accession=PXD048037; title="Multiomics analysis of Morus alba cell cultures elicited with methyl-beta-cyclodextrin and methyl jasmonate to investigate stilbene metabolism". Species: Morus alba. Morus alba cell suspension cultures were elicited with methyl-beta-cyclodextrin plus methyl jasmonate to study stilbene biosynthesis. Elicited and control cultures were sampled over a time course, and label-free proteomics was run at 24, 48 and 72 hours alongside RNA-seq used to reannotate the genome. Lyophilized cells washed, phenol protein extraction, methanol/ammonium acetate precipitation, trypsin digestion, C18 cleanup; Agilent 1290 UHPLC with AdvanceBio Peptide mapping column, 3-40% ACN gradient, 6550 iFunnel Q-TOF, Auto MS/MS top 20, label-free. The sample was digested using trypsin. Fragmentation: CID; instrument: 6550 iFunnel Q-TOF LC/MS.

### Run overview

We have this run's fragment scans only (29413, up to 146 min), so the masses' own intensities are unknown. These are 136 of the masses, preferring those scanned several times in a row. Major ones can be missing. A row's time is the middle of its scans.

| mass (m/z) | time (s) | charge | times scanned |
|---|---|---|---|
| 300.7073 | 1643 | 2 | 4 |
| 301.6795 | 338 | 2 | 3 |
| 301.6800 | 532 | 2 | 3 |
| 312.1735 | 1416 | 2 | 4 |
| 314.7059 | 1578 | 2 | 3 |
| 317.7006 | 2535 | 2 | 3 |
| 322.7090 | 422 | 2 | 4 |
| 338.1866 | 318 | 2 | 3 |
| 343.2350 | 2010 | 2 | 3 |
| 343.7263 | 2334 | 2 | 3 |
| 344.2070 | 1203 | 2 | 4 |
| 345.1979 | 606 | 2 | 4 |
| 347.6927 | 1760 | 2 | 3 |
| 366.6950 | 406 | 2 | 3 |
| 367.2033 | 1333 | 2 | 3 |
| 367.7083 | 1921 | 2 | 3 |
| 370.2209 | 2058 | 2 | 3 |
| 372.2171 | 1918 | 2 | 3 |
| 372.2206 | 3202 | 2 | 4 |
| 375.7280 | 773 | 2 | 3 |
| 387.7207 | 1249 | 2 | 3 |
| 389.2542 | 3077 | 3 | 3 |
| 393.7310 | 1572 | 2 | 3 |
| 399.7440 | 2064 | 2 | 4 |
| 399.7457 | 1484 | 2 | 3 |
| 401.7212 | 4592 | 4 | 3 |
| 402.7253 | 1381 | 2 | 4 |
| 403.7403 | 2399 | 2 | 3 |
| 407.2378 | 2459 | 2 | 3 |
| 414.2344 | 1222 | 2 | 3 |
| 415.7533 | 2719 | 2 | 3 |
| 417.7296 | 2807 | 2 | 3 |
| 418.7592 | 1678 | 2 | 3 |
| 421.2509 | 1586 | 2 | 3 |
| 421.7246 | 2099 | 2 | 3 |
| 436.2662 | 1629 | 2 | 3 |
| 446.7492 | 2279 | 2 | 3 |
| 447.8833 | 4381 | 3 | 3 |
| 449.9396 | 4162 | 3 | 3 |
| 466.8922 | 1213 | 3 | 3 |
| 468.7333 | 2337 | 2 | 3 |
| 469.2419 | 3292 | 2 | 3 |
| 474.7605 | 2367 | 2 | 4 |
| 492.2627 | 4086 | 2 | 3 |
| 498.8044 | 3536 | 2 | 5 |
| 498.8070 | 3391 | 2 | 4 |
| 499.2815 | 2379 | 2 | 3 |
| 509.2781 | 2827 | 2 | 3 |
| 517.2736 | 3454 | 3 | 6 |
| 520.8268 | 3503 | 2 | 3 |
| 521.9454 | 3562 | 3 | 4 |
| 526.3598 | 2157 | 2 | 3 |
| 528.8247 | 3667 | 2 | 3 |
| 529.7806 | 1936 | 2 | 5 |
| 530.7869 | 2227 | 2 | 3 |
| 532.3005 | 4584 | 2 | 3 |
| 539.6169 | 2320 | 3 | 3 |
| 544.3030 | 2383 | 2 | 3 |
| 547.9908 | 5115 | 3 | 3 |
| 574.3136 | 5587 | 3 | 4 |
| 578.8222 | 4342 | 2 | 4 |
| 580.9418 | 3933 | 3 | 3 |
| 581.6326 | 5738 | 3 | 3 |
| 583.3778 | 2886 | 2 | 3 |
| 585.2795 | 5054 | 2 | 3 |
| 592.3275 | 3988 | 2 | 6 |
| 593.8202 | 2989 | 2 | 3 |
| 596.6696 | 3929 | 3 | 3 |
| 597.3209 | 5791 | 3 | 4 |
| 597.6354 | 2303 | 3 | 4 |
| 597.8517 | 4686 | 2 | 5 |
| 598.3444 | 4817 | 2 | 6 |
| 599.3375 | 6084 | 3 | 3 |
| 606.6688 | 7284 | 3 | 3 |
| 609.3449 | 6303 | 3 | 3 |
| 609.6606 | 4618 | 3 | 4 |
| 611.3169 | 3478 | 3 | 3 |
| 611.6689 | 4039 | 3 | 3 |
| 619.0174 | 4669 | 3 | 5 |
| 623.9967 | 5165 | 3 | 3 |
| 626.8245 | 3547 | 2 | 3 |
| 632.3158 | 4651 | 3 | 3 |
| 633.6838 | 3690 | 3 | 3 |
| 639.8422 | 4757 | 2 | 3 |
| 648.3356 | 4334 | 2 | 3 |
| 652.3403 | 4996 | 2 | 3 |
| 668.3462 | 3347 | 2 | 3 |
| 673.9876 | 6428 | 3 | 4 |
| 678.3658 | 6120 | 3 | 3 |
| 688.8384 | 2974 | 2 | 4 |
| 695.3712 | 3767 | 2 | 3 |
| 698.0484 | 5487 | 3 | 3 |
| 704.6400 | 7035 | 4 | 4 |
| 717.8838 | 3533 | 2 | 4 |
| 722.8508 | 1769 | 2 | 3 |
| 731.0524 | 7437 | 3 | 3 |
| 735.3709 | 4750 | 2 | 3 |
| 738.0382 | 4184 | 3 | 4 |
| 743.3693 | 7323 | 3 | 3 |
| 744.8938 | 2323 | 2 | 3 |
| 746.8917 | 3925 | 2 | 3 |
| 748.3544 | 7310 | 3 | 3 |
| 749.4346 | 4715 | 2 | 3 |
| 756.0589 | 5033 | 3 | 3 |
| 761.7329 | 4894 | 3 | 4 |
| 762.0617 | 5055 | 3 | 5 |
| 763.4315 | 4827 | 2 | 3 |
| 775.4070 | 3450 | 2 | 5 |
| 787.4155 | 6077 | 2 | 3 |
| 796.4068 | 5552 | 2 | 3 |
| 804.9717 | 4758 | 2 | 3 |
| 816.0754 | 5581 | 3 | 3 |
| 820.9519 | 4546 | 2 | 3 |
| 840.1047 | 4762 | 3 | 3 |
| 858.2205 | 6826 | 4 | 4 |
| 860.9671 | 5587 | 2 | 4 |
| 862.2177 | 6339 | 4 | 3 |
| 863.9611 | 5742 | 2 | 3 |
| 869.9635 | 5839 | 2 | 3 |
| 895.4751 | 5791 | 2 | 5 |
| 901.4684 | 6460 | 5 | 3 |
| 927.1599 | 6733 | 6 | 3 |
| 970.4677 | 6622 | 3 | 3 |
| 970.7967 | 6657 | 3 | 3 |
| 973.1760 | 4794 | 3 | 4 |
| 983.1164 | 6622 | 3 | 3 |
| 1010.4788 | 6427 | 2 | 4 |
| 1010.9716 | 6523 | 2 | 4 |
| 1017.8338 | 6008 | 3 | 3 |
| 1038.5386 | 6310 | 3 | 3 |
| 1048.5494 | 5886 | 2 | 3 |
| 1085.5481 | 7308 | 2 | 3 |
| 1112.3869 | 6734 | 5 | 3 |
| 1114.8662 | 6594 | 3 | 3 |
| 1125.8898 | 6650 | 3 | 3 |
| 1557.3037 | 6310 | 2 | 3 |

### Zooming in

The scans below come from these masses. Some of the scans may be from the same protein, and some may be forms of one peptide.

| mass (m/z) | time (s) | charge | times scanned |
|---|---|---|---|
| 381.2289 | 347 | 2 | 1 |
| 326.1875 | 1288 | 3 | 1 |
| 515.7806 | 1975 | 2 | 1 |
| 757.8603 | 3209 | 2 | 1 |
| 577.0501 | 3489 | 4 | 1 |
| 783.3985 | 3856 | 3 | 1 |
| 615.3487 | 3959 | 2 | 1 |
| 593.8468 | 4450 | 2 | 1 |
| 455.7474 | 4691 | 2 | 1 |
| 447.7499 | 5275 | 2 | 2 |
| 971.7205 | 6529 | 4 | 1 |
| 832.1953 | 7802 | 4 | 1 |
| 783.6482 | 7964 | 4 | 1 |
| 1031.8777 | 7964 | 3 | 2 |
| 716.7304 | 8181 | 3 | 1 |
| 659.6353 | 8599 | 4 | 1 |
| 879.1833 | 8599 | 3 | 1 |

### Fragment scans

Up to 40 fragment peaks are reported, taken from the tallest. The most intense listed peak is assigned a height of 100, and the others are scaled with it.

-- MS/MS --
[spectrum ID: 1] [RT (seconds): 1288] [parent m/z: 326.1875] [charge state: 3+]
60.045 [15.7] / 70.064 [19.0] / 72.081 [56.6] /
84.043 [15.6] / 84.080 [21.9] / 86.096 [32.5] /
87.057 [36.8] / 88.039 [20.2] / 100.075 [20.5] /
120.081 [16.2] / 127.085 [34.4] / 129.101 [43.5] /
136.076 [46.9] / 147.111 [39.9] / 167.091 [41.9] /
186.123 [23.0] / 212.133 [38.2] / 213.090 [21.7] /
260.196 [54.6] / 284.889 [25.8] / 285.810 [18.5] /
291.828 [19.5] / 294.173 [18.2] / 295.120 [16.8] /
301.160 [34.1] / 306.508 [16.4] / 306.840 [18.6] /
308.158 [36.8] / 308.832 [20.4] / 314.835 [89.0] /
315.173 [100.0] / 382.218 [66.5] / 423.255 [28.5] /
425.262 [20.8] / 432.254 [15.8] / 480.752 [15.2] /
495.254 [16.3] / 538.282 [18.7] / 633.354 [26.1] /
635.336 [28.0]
Fragment ions:
- y1+ +K, 147.11
- y2+ +L, 260.20
- y3+ +Y, 423.26
- y3++, 212.13
- y4+ +D, 538.28
- y5+ +P, 635.34
- y6++ +K, 382.22
- y1-H2O+, 129.10
- a1+, 87.06
- a2+, 186.12
- imm(P), 70.06
- imm(V), 72.08
- imm(K-NH3), 84.08
- imm(L/I), 86.10
- imm(D), 88.04
- imm(Y), 136.08
Plausible peptides:
* NVKPDYLK (almost certain)

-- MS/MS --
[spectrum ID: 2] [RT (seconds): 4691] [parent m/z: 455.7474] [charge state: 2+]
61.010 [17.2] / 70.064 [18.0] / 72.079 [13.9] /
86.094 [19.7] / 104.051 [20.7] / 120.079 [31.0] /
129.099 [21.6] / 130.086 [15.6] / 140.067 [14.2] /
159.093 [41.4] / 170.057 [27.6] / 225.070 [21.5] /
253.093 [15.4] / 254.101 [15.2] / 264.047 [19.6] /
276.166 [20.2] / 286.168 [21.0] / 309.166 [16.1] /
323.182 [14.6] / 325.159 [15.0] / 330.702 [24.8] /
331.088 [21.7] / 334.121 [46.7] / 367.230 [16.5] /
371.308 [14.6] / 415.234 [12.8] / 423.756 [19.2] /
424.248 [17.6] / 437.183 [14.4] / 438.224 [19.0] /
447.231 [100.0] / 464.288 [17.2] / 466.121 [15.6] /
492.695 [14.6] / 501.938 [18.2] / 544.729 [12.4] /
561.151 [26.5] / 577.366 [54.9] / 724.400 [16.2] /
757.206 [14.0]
Fragment ions:
- y4+, 464.29
- y5+ +L, 577.37
- y6+ +M[Oxidation], 724.40
- b2+ +WM[Oxidation], 334.12
- y1-NH3+, 130.09
- parent-NH3++, 447.23
- imm(L/I), 86.09
- imm(M), 104.05
- imm(F), 120.08
- imm(W), 159.09
Plausible peptides:
* WM[Oxidation]LGLFK (highly likely)

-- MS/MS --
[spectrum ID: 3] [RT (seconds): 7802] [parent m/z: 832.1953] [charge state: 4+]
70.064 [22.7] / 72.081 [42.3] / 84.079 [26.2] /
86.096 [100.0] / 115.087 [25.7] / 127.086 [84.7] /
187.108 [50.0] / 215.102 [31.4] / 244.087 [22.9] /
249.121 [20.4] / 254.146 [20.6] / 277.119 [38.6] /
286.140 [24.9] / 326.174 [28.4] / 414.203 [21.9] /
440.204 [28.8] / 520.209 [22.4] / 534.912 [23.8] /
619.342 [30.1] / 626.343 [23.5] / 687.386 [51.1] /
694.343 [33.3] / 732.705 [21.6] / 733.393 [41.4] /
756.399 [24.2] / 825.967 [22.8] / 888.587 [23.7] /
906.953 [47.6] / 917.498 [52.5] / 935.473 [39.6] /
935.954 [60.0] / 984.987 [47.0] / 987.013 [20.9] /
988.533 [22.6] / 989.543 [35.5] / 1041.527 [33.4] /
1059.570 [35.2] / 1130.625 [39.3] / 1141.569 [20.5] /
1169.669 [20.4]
Fragment ions: nothing assigned
Plausible peptides: no confident match

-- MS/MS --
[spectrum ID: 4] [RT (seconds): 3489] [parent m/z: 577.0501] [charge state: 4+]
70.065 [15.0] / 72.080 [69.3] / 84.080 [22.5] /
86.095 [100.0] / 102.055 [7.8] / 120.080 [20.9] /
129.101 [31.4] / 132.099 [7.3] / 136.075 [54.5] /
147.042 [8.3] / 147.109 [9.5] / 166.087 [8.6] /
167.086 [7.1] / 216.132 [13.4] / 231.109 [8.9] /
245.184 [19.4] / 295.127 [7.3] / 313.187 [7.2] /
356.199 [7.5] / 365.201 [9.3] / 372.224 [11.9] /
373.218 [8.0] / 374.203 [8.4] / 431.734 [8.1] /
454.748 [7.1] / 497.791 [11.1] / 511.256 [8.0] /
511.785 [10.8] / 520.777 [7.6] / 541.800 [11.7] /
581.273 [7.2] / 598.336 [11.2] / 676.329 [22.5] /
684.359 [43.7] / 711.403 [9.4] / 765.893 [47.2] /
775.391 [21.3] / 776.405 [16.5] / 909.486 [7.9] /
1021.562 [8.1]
Fragment ions:
- y3+ +PQK, 372.22
- y6+ +PLE, 711.40
- y6++, 356.20
- y9++ +NEK, 541.80
- y10++ +I, 598.34
- y12++ +GD, 684.36
- y13++ +Y, 765.89
- b6+, 676.33
- b7+ +V, 775.39
- y1-H2O+, 129.10
- imm(P), 70.07
- imm(V), 72.08
- imm(K-NH3), 84.08
- imm(L/I), 86.10
- imm(E), 102.06
- imm(F), 120.08
- imm(Y), 136.08
Plausible peptides:
* FKVGDEVYGDINEKPLEPQK (highly likely)

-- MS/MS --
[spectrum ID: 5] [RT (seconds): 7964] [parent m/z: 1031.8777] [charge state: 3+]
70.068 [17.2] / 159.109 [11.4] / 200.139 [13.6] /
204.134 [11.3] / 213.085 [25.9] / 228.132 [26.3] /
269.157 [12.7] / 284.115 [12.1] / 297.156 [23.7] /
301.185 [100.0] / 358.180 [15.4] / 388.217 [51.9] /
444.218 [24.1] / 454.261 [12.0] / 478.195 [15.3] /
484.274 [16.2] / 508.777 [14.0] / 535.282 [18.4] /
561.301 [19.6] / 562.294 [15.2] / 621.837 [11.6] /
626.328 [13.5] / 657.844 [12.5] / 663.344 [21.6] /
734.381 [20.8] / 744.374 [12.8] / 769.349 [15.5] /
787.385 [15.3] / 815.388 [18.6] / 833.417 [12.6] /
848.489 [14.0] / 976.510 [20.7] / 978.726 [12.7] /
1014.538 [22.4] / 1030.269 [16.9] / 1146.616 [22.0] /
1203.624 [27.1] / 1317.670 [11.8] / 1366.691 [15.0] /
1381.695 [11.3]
Fragment ions:
- y2+ +GK, 204.13
- y3+ +P, 301.19
- y4+ +S, 388.22
- y5+ +F, 535.28
- y6+ +Q, 663.34
- y7+ +A, 734.38
- y9+ +EL, 976.51
- y11+ +GL, 1146.62
- y12+ +G, 1203.62
- y13+ +Y, 1366.69
- b2+ +NL, 228.13
- b5+ +SFV, 561.30
- y27-NH3++, 1381.70
- b3-H2O+, 297.16
- b4-H2O+, 444.22
- b8-NH3+, 815.39
- b10-H2O+, 1014.54
- a2+, 200.14
- imm(P), 70.07
Plausible peptides:
* NLSFVEAASLPLALETAYGGLELAQFSPGK (highly likely)

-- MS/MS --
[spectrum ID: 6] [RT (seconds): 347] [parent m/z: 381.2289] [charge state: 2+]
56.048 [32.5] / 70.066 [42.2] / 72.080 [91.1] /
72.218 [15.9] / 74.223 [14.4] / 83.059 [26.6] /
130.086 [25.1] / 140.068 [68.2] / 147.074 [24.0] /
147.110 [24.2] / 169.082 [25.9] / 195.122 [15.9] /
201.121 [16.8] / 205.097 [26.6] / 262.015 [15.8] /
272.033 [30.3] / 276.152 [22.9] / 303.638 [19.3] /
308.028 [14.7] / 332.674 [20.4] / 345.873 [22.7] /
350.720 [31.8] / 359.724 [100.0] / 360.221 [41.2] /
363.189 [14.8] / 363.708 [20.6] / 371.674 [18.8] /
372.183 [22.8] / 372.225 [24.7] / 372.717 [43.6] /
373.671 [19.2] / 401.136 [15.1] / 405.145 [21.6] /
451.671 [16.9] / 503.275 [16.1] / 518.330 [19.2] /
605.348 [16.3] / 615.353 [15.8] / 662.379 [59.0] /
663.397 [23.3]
Fragment ions:
- y1+ +K, 147.11
- y4+ +K[Carbamyl]VT, 518.33
- y6+ +GS, 662.38
- b6+, 615.35
- y1-NH3+, 130.09
- parent-H2O++, 372.23
- parent-NH3++, 372.72
- imm(V), 72.08
Plausible peptides:
* VGSK[Carbamyl]VTK (more likely than not)
* VGSKVTK[Carbamyl] (less likely)

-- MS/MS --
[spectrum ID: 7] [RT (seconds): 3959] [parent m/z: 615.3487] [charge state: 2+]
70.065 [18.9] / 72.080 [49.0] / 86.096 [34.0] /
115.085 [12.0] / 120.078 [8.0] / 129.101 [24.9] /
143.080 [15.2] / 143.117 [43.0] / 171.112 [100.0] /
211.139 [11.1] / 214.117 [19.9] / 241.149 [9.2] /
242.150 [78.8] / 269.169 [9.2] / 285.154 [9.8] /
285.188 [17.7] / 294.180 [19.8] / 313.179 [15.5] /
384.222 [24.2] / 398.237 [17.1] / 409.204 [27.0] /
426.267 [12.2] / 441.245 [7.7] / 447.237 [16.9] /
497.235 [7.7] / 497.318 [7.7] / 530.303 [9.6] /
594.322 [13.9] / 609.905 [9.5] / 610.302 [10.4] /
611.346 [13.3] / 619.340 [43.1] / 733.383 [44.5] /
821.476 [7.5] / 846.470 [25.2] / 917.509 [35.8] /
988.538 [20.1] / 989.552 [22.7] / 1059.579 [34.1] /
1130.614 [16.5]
Fragment ions:
- y2+ +FK, 294.18
- y3+ +D, 409.20
- y5+ +PI, 619.34
- y6+ +N, 733.38
- y7+ +L, 846.47
- y8+ +A, 917.51
- y9+ +A, 988.54
- y10+ +A, 1059.58
- y10++, 530.30
- y11+ +A, 1130.61
- b2+ +VA, 171.11
- b3+ +A, 242.15
- b4+ +A, 313.18
- b5+ +A, 384.22
- b7+ +LN, 611.35
- b9+ +PI, 821.48
- y1-H2O+, 129.10
- b7-NH3+, 594.32
- a2+, 143.12
- a4+, 285.19
- internal AA-CO, 115.09
- internal AA, 143.08
- internal AAA, 214.12
- internal AAAA, 285.15
- imm(P), 70.07
- imm(V), 72.08
- imm(L/I), 86.10
- imm(F), 120.08
Plausible peptides:
* VAAAALNPIDFK (almost certain)

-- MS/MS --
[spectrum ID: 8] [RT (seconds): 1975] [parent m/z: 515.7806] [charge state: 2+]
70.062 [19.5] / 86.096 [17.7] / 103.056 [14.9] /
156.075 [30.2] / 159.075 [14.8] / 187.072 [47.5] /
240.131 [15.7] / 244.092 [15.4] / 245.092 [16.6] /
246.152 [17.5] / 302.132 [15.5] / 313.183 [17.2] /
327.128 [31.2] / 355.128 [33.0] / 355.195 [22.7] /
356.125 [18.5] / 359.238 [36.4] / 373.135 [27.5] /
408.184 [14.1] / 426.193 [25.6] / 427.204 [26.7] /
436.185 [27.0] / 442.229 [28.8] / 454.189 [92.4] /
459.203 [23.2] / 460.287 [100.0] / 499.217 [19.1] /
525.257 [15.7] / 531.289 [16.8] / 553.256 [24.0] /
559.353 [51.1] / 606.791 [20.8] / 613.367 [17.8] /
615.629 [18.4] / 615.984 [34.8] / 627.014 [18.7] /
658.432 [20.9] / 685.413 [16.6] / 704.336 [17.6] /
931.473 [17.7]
Fragment ions:
- y2+ +AR, 246.15
- y3+ +I, 359.24
- y4+ +T, 460.29
- y5+ +V, 559.35
- y6+ +V, 658.43
- b2+ +EG, 187.07
- b3+ +G, 244.09
- b4+ +E, 373.14
- b4-H2O+, 355.13
- b5-H2O+, 454.19
- b6-H2O+, 553.26
- a2+, 159.08
- imm(L/I), 86.10
Plausible peptides:
* EGGEVVTIAR (almost certain)

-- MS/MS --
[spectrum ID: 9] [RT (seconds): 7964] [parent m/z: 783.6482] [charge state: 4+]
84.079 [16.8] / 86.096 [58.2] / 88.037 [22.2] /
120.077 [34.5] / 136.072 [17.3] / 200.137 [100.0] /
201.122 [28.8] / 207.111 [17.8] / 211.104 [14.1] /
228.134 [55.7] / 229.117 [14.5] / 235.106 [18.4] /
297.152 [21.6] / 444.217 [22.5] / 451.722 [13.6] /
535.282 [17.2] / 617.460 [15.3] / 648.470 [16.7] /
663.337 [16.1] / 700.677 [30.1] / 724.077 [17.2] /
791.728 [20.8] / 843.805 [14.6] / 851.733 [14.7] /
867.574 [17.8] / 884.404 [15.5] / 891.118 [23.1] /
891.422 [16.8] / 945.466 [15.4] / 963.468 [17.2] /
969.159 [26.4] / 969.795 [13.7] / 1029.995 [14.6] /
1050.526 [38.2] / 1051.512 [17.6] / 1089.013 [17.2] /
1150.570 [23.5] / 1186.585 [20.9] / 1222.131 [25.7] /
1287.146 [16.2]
Fragment ions:
- y5+, 535.28
- y6+ +Q, 663.34
- y18++, 945.47
- y20++ +PL, 1050.53
- y22++ +SL, 1150.57
- b2+ +NL, 228.13
- y12-NH3+, 1186.59
- b2-NH3+, 211.10
- b3-H2O+, 297.15
- b4-H2O+, 444.22
- a2+, 200.14
- internal LS, 201.12
- internal SF-CO, 207.11
- internal VE, 229.12
- internal SF, 235.11
- imm(L/I), 86.10
Plausible peptides:
* NLSFVEAASLPLALETAYGGLELAQFSPGK + a potassium ion in place of a proton (+37.956 Da) (site open) (about even)

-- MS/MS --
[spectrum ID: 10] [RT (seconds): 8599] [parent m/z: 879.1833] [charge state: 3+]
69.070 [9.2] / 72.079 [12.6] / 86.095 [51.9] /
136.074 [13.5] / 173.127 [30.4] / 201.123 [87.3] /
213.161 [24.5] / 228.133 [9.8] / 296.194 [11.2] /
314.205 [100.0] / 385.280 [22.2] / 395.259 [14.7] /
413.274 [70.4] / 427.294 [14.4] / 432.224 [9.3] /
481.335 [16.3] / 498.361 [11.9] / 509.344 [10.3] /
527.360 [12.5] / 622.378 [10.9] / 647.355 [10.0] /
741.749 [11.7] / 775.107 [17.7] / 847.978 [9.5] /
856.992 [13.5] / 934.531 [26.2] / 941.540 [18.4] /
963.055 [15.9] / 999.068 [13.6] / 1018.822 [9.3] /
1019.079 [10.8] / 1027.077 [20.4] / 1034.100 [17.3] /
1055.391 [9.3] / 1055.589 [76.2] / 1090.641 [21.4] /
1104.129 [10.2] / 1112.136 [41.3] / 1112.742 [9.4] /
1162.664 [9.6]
Fragment ions:
- y18++, 934.53
- y19++ +G, 963.06
- y21++ +GA, 1027.08
- y22++ +G, 1055.59
- y23++ +L, 1112.14
- b2+ +SI, 201.12
- b3+ +L, 314.21
- b4+ +V, 413.27
- y16-NH3++, 847.98
- b3-H2O+, 296.19
- b4-H2O+, 395.26
- a2+, 173.13
- a4+, 385.28
- internal LV, 213.16
- internal LGG, 228.13
- imm(V), 72.08
- imm(L/I), 86.10
Plausible peptides:
* SILVLGGAGGVGTLVIQLAKHVFGASK[Carbamyl] (less likely)

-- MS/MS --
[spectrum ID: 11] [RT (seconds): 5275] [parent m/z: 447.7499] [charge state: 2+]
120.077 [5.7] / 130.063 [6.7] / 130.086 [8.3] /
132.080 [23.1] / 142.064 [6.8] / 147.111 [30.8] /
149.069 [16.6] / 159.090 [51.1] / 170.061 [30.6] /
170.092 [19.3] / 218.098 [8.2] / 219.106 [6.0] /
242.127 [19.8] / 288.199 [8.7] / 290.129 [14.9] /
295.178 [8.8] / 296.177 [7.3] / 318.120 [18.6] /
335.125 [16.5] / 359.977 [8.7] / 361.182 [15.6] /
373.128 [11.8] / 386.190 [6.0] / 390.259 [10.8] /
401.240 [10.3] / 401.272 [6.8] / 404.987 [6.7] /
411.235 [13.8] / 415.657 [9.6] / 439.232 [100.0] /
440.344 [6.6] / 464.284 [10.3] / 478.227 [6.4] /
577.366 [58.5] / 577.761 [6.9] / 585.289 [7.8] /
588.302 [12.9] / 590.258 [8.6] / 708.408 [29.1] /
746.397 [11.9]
Against scan 2, this peptide measures about 16.00 Da lighter. Shared peaks include that scan's y4+ and y5+. Shifted by that mass: that scan's y6+ to 708.41.
Fragment ions:
- y1+ +K, 147.11
- y4+ +GLF, 464.28
- y5+ +L, 577.37
- y6+ +M, 708.41
- y1-NH3+, 130.09
- a2+, 290.13
- parent-NH3++, 439.23
- imm(W), 159.09
Plausible peptides:
* WMLGLFK (highly likely)

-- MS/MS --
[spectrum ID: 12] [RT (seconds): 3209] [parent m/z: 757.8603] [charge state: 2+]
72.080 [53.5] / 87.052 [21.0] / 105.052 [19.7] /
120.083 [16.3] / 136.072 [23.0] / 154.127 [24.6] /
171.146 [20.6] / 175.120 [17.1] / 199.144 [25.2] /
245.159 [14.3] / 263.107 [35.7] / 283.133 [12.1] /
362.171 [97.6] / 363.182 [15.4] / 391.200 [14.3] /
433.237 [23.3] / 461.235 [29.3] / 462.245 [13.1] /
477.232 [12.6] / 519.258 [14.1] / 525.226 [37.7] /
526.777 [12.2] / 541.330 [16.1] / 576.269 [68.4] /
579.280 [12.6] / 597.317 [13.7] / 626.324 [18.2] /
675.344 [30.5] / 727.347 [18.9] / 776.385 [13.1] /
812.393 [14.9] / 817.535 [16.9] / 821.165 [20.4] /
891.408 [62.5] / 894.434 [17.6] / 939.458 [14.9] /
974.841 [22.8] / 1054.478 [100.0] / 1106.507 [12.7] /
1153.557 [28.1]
Fragment ions:
- y1+ +R, 175.12
- y3+ +SE, 391.20
- y4+ +Q, 519.26
- y5+ +G, 576.27
- y6+ +V, 675.34
- y7+ +T, 776.39
- y8+ +D, 891.41
- y9+ +Y, 1054.48
- y10+ +V, 1153.56
- b2+ +FD, 263.11
- b3+ +V, 362.17
- b4+ +V, 461.24
- b8+, 939.46
- b10-H2O+, 1106.51
- internal VV, 199.14
- internal DVVY, 477.23
- imm(V), 72.08
- imm(F), 120.08
Plausible peptides:
* FDVVYDTVGQSER (almost certain)

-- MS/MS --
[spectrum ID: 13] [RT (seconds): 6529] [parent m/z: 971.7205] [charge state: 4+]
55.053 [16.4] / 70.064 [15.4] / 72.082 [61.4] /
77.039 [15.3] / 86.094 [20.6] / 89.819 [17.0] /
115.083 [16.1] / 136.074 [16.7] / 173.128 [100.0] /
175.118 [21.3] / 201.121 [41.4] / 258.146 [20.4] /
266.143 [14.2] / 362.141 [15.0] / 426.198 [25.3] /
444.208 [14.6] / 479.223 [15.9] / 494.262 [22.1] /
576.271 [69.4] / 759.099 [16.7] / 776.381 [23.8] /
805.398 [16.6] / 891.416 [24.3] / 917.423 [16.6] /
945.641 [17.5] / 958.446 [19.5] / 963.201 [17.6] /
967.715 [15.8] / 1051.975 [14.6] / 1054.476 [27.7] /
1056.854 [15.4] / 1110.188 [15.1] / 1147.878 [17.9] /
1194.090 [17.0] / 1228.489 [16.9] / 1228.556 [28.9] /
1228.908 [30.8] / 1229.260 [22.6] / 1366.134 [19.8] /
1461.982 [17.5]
Compared with scan 12, the neutral mass is about 2369.15 Da heavier. The peaks in common include that scan's y1+, y5+, y7+, y8+ and y9+.
Fragment ions:
- y1+ +R, 175.12
- y5+, 576.27
- y7+ +TV, 776.38
- y8+ +D, 891.42
- y9+ +Y, 1054.48
- y32+++, 1228.56
- b2+ +SL, 201.12
- b3+ +G, 258.15
- b5+ +AD, 444.21
- b24++, 1366.13
- b5-H2O+, 426.20
- a2+, 173.13
- imm(V), 72.08
- imm(L/I), 86.09
- imm(Y), 136.07
Plausible peptides:
* SLGADLSIDYTKENFEELSEKFDVVYDTVGQSER (highly likely)

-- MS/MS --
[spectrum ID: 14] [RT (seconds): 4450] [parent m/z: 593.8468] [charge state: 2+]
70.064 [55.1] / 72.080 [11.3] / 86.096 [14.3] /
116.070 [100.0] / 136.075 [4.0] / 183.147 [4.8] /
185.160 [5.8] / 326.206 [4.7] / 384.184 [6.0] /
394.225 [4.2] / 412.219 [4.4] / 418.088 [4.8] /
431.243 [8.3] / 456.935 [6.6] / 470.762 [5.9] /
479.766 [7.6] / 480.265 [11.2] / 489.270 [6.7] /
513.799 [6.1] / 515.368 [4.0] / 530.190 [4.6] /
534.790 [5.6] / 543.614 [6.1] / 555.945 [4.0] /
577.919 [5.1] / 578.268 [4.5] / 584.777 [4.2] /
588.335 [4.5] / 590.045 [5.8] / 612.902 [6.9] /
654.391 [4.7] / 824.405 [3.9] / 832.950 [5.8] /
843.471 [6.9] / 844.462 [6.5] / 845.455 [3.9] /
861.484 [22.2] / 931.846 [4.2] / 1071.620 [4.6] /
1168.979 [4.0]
Fragment ions:
- y1+ +P, 116.07
- y3+ +PI, 326.21
- y4+ +Y, 489.27
- y5+ +V, 588.34
- b8+, 861.48
- b8++, 431.24
- b9++ +P, 479.77
- b10+ +I, 1071.62
- b4-NH3+, 384.18
- b8-H2O+, 843.47
- b8-NH3+, 844.46
- b9-H2O++, 470.76
- imm(P), 70.06
- imm(V), 72.08
- imm(L/I), 86.10
- imm(Y), 136.08
Plausible peptides:
* ATGK[Carbamyl]VVVYPIP (highly likely)

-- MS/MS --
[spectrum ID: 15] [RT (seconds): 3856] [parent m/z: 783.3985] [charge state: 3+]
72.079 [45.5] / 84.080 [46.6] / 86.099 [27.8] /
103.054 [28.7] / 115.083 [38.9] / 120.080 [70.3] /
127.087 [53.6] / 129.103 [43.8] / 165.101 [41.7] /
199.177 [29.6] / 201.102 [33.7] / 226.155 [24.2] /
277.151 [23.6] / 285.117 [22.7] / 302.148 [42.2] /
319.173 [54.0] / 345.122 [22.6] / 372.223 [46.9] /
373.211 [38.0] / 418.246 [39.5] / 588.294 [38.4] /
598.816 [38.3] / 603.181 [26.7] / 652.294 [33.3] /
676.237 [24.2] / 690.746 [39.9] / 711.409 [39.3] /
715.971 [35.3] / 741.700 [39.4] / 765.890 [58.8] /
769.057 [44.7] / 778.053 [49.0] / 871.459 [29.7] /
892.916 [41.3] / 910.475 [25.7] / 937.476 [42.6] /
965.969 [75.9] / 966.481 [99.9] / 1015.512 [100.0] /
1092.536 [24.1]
Fragment ions:
- y3+ +PQK, 372.22
- y6+ +PLE, 711.41
- y13++, 765.89
- y16++ +DEV, 937.48
- y17++ +G, 965.97
- y18++ +V, 1015.51
- b2+ +FK[Carbamyl], 319.17
- b3+ +V, 418.25
- y1-H2O+, 129.10
- b2-NH3+, 302.15
- b19-H2O++, 1092.54
- imm(V), 72.08
- imm(K-NH3), 84.08
- imm(L/I), 86.10
- imm(F), 120.08
Plausible peptides:
* FK[Carbamyl]VGDEVYGDINEKPLEPQK (about even)

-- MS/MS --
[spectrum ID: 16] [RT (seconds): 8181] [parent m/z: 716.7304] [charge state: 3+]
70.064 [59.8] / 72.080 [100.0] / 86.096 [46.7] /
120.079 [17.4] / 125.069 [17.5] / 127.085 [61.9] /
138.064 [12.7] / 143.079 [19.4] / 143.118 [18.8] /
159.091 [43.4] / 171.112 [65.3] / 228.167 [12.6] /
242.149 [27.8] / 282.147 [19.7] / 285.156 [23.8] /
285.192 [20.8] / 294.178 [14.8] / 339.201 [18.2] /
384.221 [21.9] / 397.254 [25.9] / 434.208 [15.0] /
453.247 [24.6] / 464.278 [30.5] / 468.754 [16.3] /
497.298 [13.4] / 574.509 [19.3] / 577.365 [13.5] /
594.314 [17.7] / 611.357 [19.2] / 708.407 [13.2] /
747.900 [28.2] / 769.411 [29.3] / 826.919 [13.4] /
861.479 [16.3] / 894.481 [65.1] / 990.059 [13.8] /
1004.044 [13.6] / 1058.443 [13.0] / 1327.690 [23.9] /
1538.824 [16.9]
Compared with scan 7, the neutral mass is about 918.49 Da heavier. Shared peaks include scan 7's b2+, b3+, b5+, b7+ and y2+. Moved by the same mass: that scan's y3+ to 1327.69 (y10+ here).
Fragment ions:
- y2+ +FK, 294.18
- y4+ +GL, 464.28
- y5+ +L, 577.37
- y7+ +WM, 894.48
- y10+ +DFK[Carbamyl], 1327.69
- y12++ +PI, 769.41
- b2+ +VA, 171.11
- b3+ +A, 242.15
- b5+ +AA, 384.22
- b6+ +L, 497.30
- b7+ +N, 611.36
- b8+ +P, 708.41
- b7-NH3+, 594.31
- a2+, 143.12
- internal AA, 143.08
- internal AAAA, 285.16
- imm(P), 70.06
- imm(V), 72.08
- imm(L/I), 86.10
- imm(F), 120.08
- imm(W), 159.09
Plausible peptides:
* VAAAALNPIDFK[Carbamyl]WMLGLFK (highly likely)

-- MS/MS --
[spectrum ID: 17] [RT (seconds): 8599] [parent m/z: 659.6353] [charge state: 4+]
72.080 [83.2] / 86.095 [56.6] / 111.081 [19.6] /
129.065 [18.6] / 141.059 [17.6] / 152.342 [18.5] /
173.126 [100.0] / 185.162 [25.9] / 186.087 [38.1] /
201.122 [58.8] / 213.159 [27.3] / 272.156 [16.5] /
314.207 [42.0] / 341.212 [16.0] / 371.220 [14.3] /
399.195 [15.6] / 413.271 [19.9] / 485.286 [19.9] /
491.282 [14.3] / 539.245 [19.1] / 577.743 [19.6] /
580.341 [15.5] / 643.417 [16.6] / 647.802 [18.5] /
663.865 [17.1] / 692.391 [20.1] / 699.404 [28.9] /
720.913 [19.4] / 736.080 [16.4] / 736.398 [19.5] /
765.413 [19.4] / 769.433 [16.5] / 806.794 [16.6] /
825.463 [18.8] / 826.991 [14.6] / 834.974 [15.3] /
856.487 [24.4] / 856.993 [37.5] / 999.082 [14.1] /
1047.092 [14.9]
Fragment ions:
- y13++, 720.91
- y16++ +GTL, 856.49
- b2+ +SI, 201.12
- b3+ +L, 314.21
- b4+ +V, 413.27
- b10+, 825.46
- a2+, 173.13
- internal GA, 129.07
- internal LV-CO, 185.16
- internal GGA, 186.09
- internal LV, 213.16
- internal GTL, 272.16
- internal VIQ, 341.21
- imm(V), 72.08
- imm(L/I), 86.10
- y16++ M+1, 856.99
Plausible peptides:
* SILVLGGAGGVGTLVIQLAKHVFGASK[Carbamyl] (less likely)
* SILVLGGAGGVGTLVIQLAK[Carbamyl]HVFGASK (less likely)

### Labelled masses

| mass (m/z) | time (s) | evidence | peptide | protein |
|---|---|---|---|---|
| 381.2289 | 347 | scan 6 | VGSK[Carbamyl]VTK (site uncertain) | Quinone oxidoreductase-like protein (W9SPT9) |
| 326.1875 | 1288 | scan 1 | NVKPDYLK | Superoxide dismutase (W9RZP5) |
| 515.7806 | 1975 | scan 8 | EGGEVVTIAR | Quinone oxidoreductase-like protein (W9SPT9) |
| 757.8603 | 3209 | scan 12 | FDVVYDTVGQSER | Quinone oxidoreductase-like protein (W9SPT9) |
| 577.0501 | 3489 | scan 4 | FKVGDEVYGDINEKPLEPQK | Quinone oxidoreductase-like protein (W9SPT9) |
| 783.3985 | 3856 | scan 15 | FK[Carbamyl]VGDEVYGDINEKPLEPQK (only a guess) | Quinone oxidoreductase-like protein (W9SPT9), if the peptide is right |
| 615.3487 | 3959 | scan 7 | VAAAALNPIDFK | Quinone oxidoreductase-like protein (W9SPT9) |
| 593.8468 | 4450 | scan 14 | ATGK[Carbamyl]VVVYPIP | Quinone oxidoreductase-like protein (W9SPT9) |
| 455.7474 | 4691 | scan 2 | WM[Oxidation]LGLFK | Quinone oxidoreductase-like protein (W9SPT9) |
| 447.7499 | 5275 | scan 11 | WMLGLFK | Quinone oxidoreductase-like protein (W9SPT9) |
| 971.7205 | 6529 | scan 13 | SLGADLSIDYTKENFEELSEKFDVVYDTVGQSER | Quinone oxidoreductase-like protein (W9SPT9) |
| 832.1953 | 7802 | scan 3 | unknown | - |
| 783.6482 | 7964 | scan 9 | NLSFVEAASLPLALETAYGGLELAQFSPGK and a potassium ion in place of a proton (+37.956 Da), position not fixed by the fragments (only a guess) | Quinone oxidoreductase-like protein (W9SPT9), if the peptide is right |
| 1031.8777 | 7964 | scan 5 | NLSFVEAASLPLALETAYGGLELAQFSPGK | Quinone oxidoreductase-like protein (W9SPT9) |
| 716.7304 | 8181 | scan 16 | VAAAALNPIDFK[Carbamyl]WMLGLFK | Quinone oxidoreductase-like protein (W9SPT9) |
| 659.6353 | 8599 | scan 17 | SILVLGGAGGVGTLVIQLAKHVFGASK[Carbamyl] (only a guess) | Quinone oxidoreductase-like protein (W9SPT9), if the peptide is right |
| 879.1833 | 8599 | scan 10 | SILVLGGAGGVGTLVIQLAKHVFGASK[Carbamyl] (only a guess) | Quinone oxidoreductase-like protein (W9SPT9), if the peptide is right |

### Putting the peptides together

- Scans 2, 4, 5, 6, 7, 8, 11, 12, 13, 14 and 16: 10 peptides of Quinone oxidoreductase-like protein (L484_020498, W9SPT9, Morus notabilis). These scans cover residues 43-61, 82-108, 129-158, 200-233, 240-249 and 308-318 of its 318 residues. Scans 9, 10, 15 and 17 may belong here too.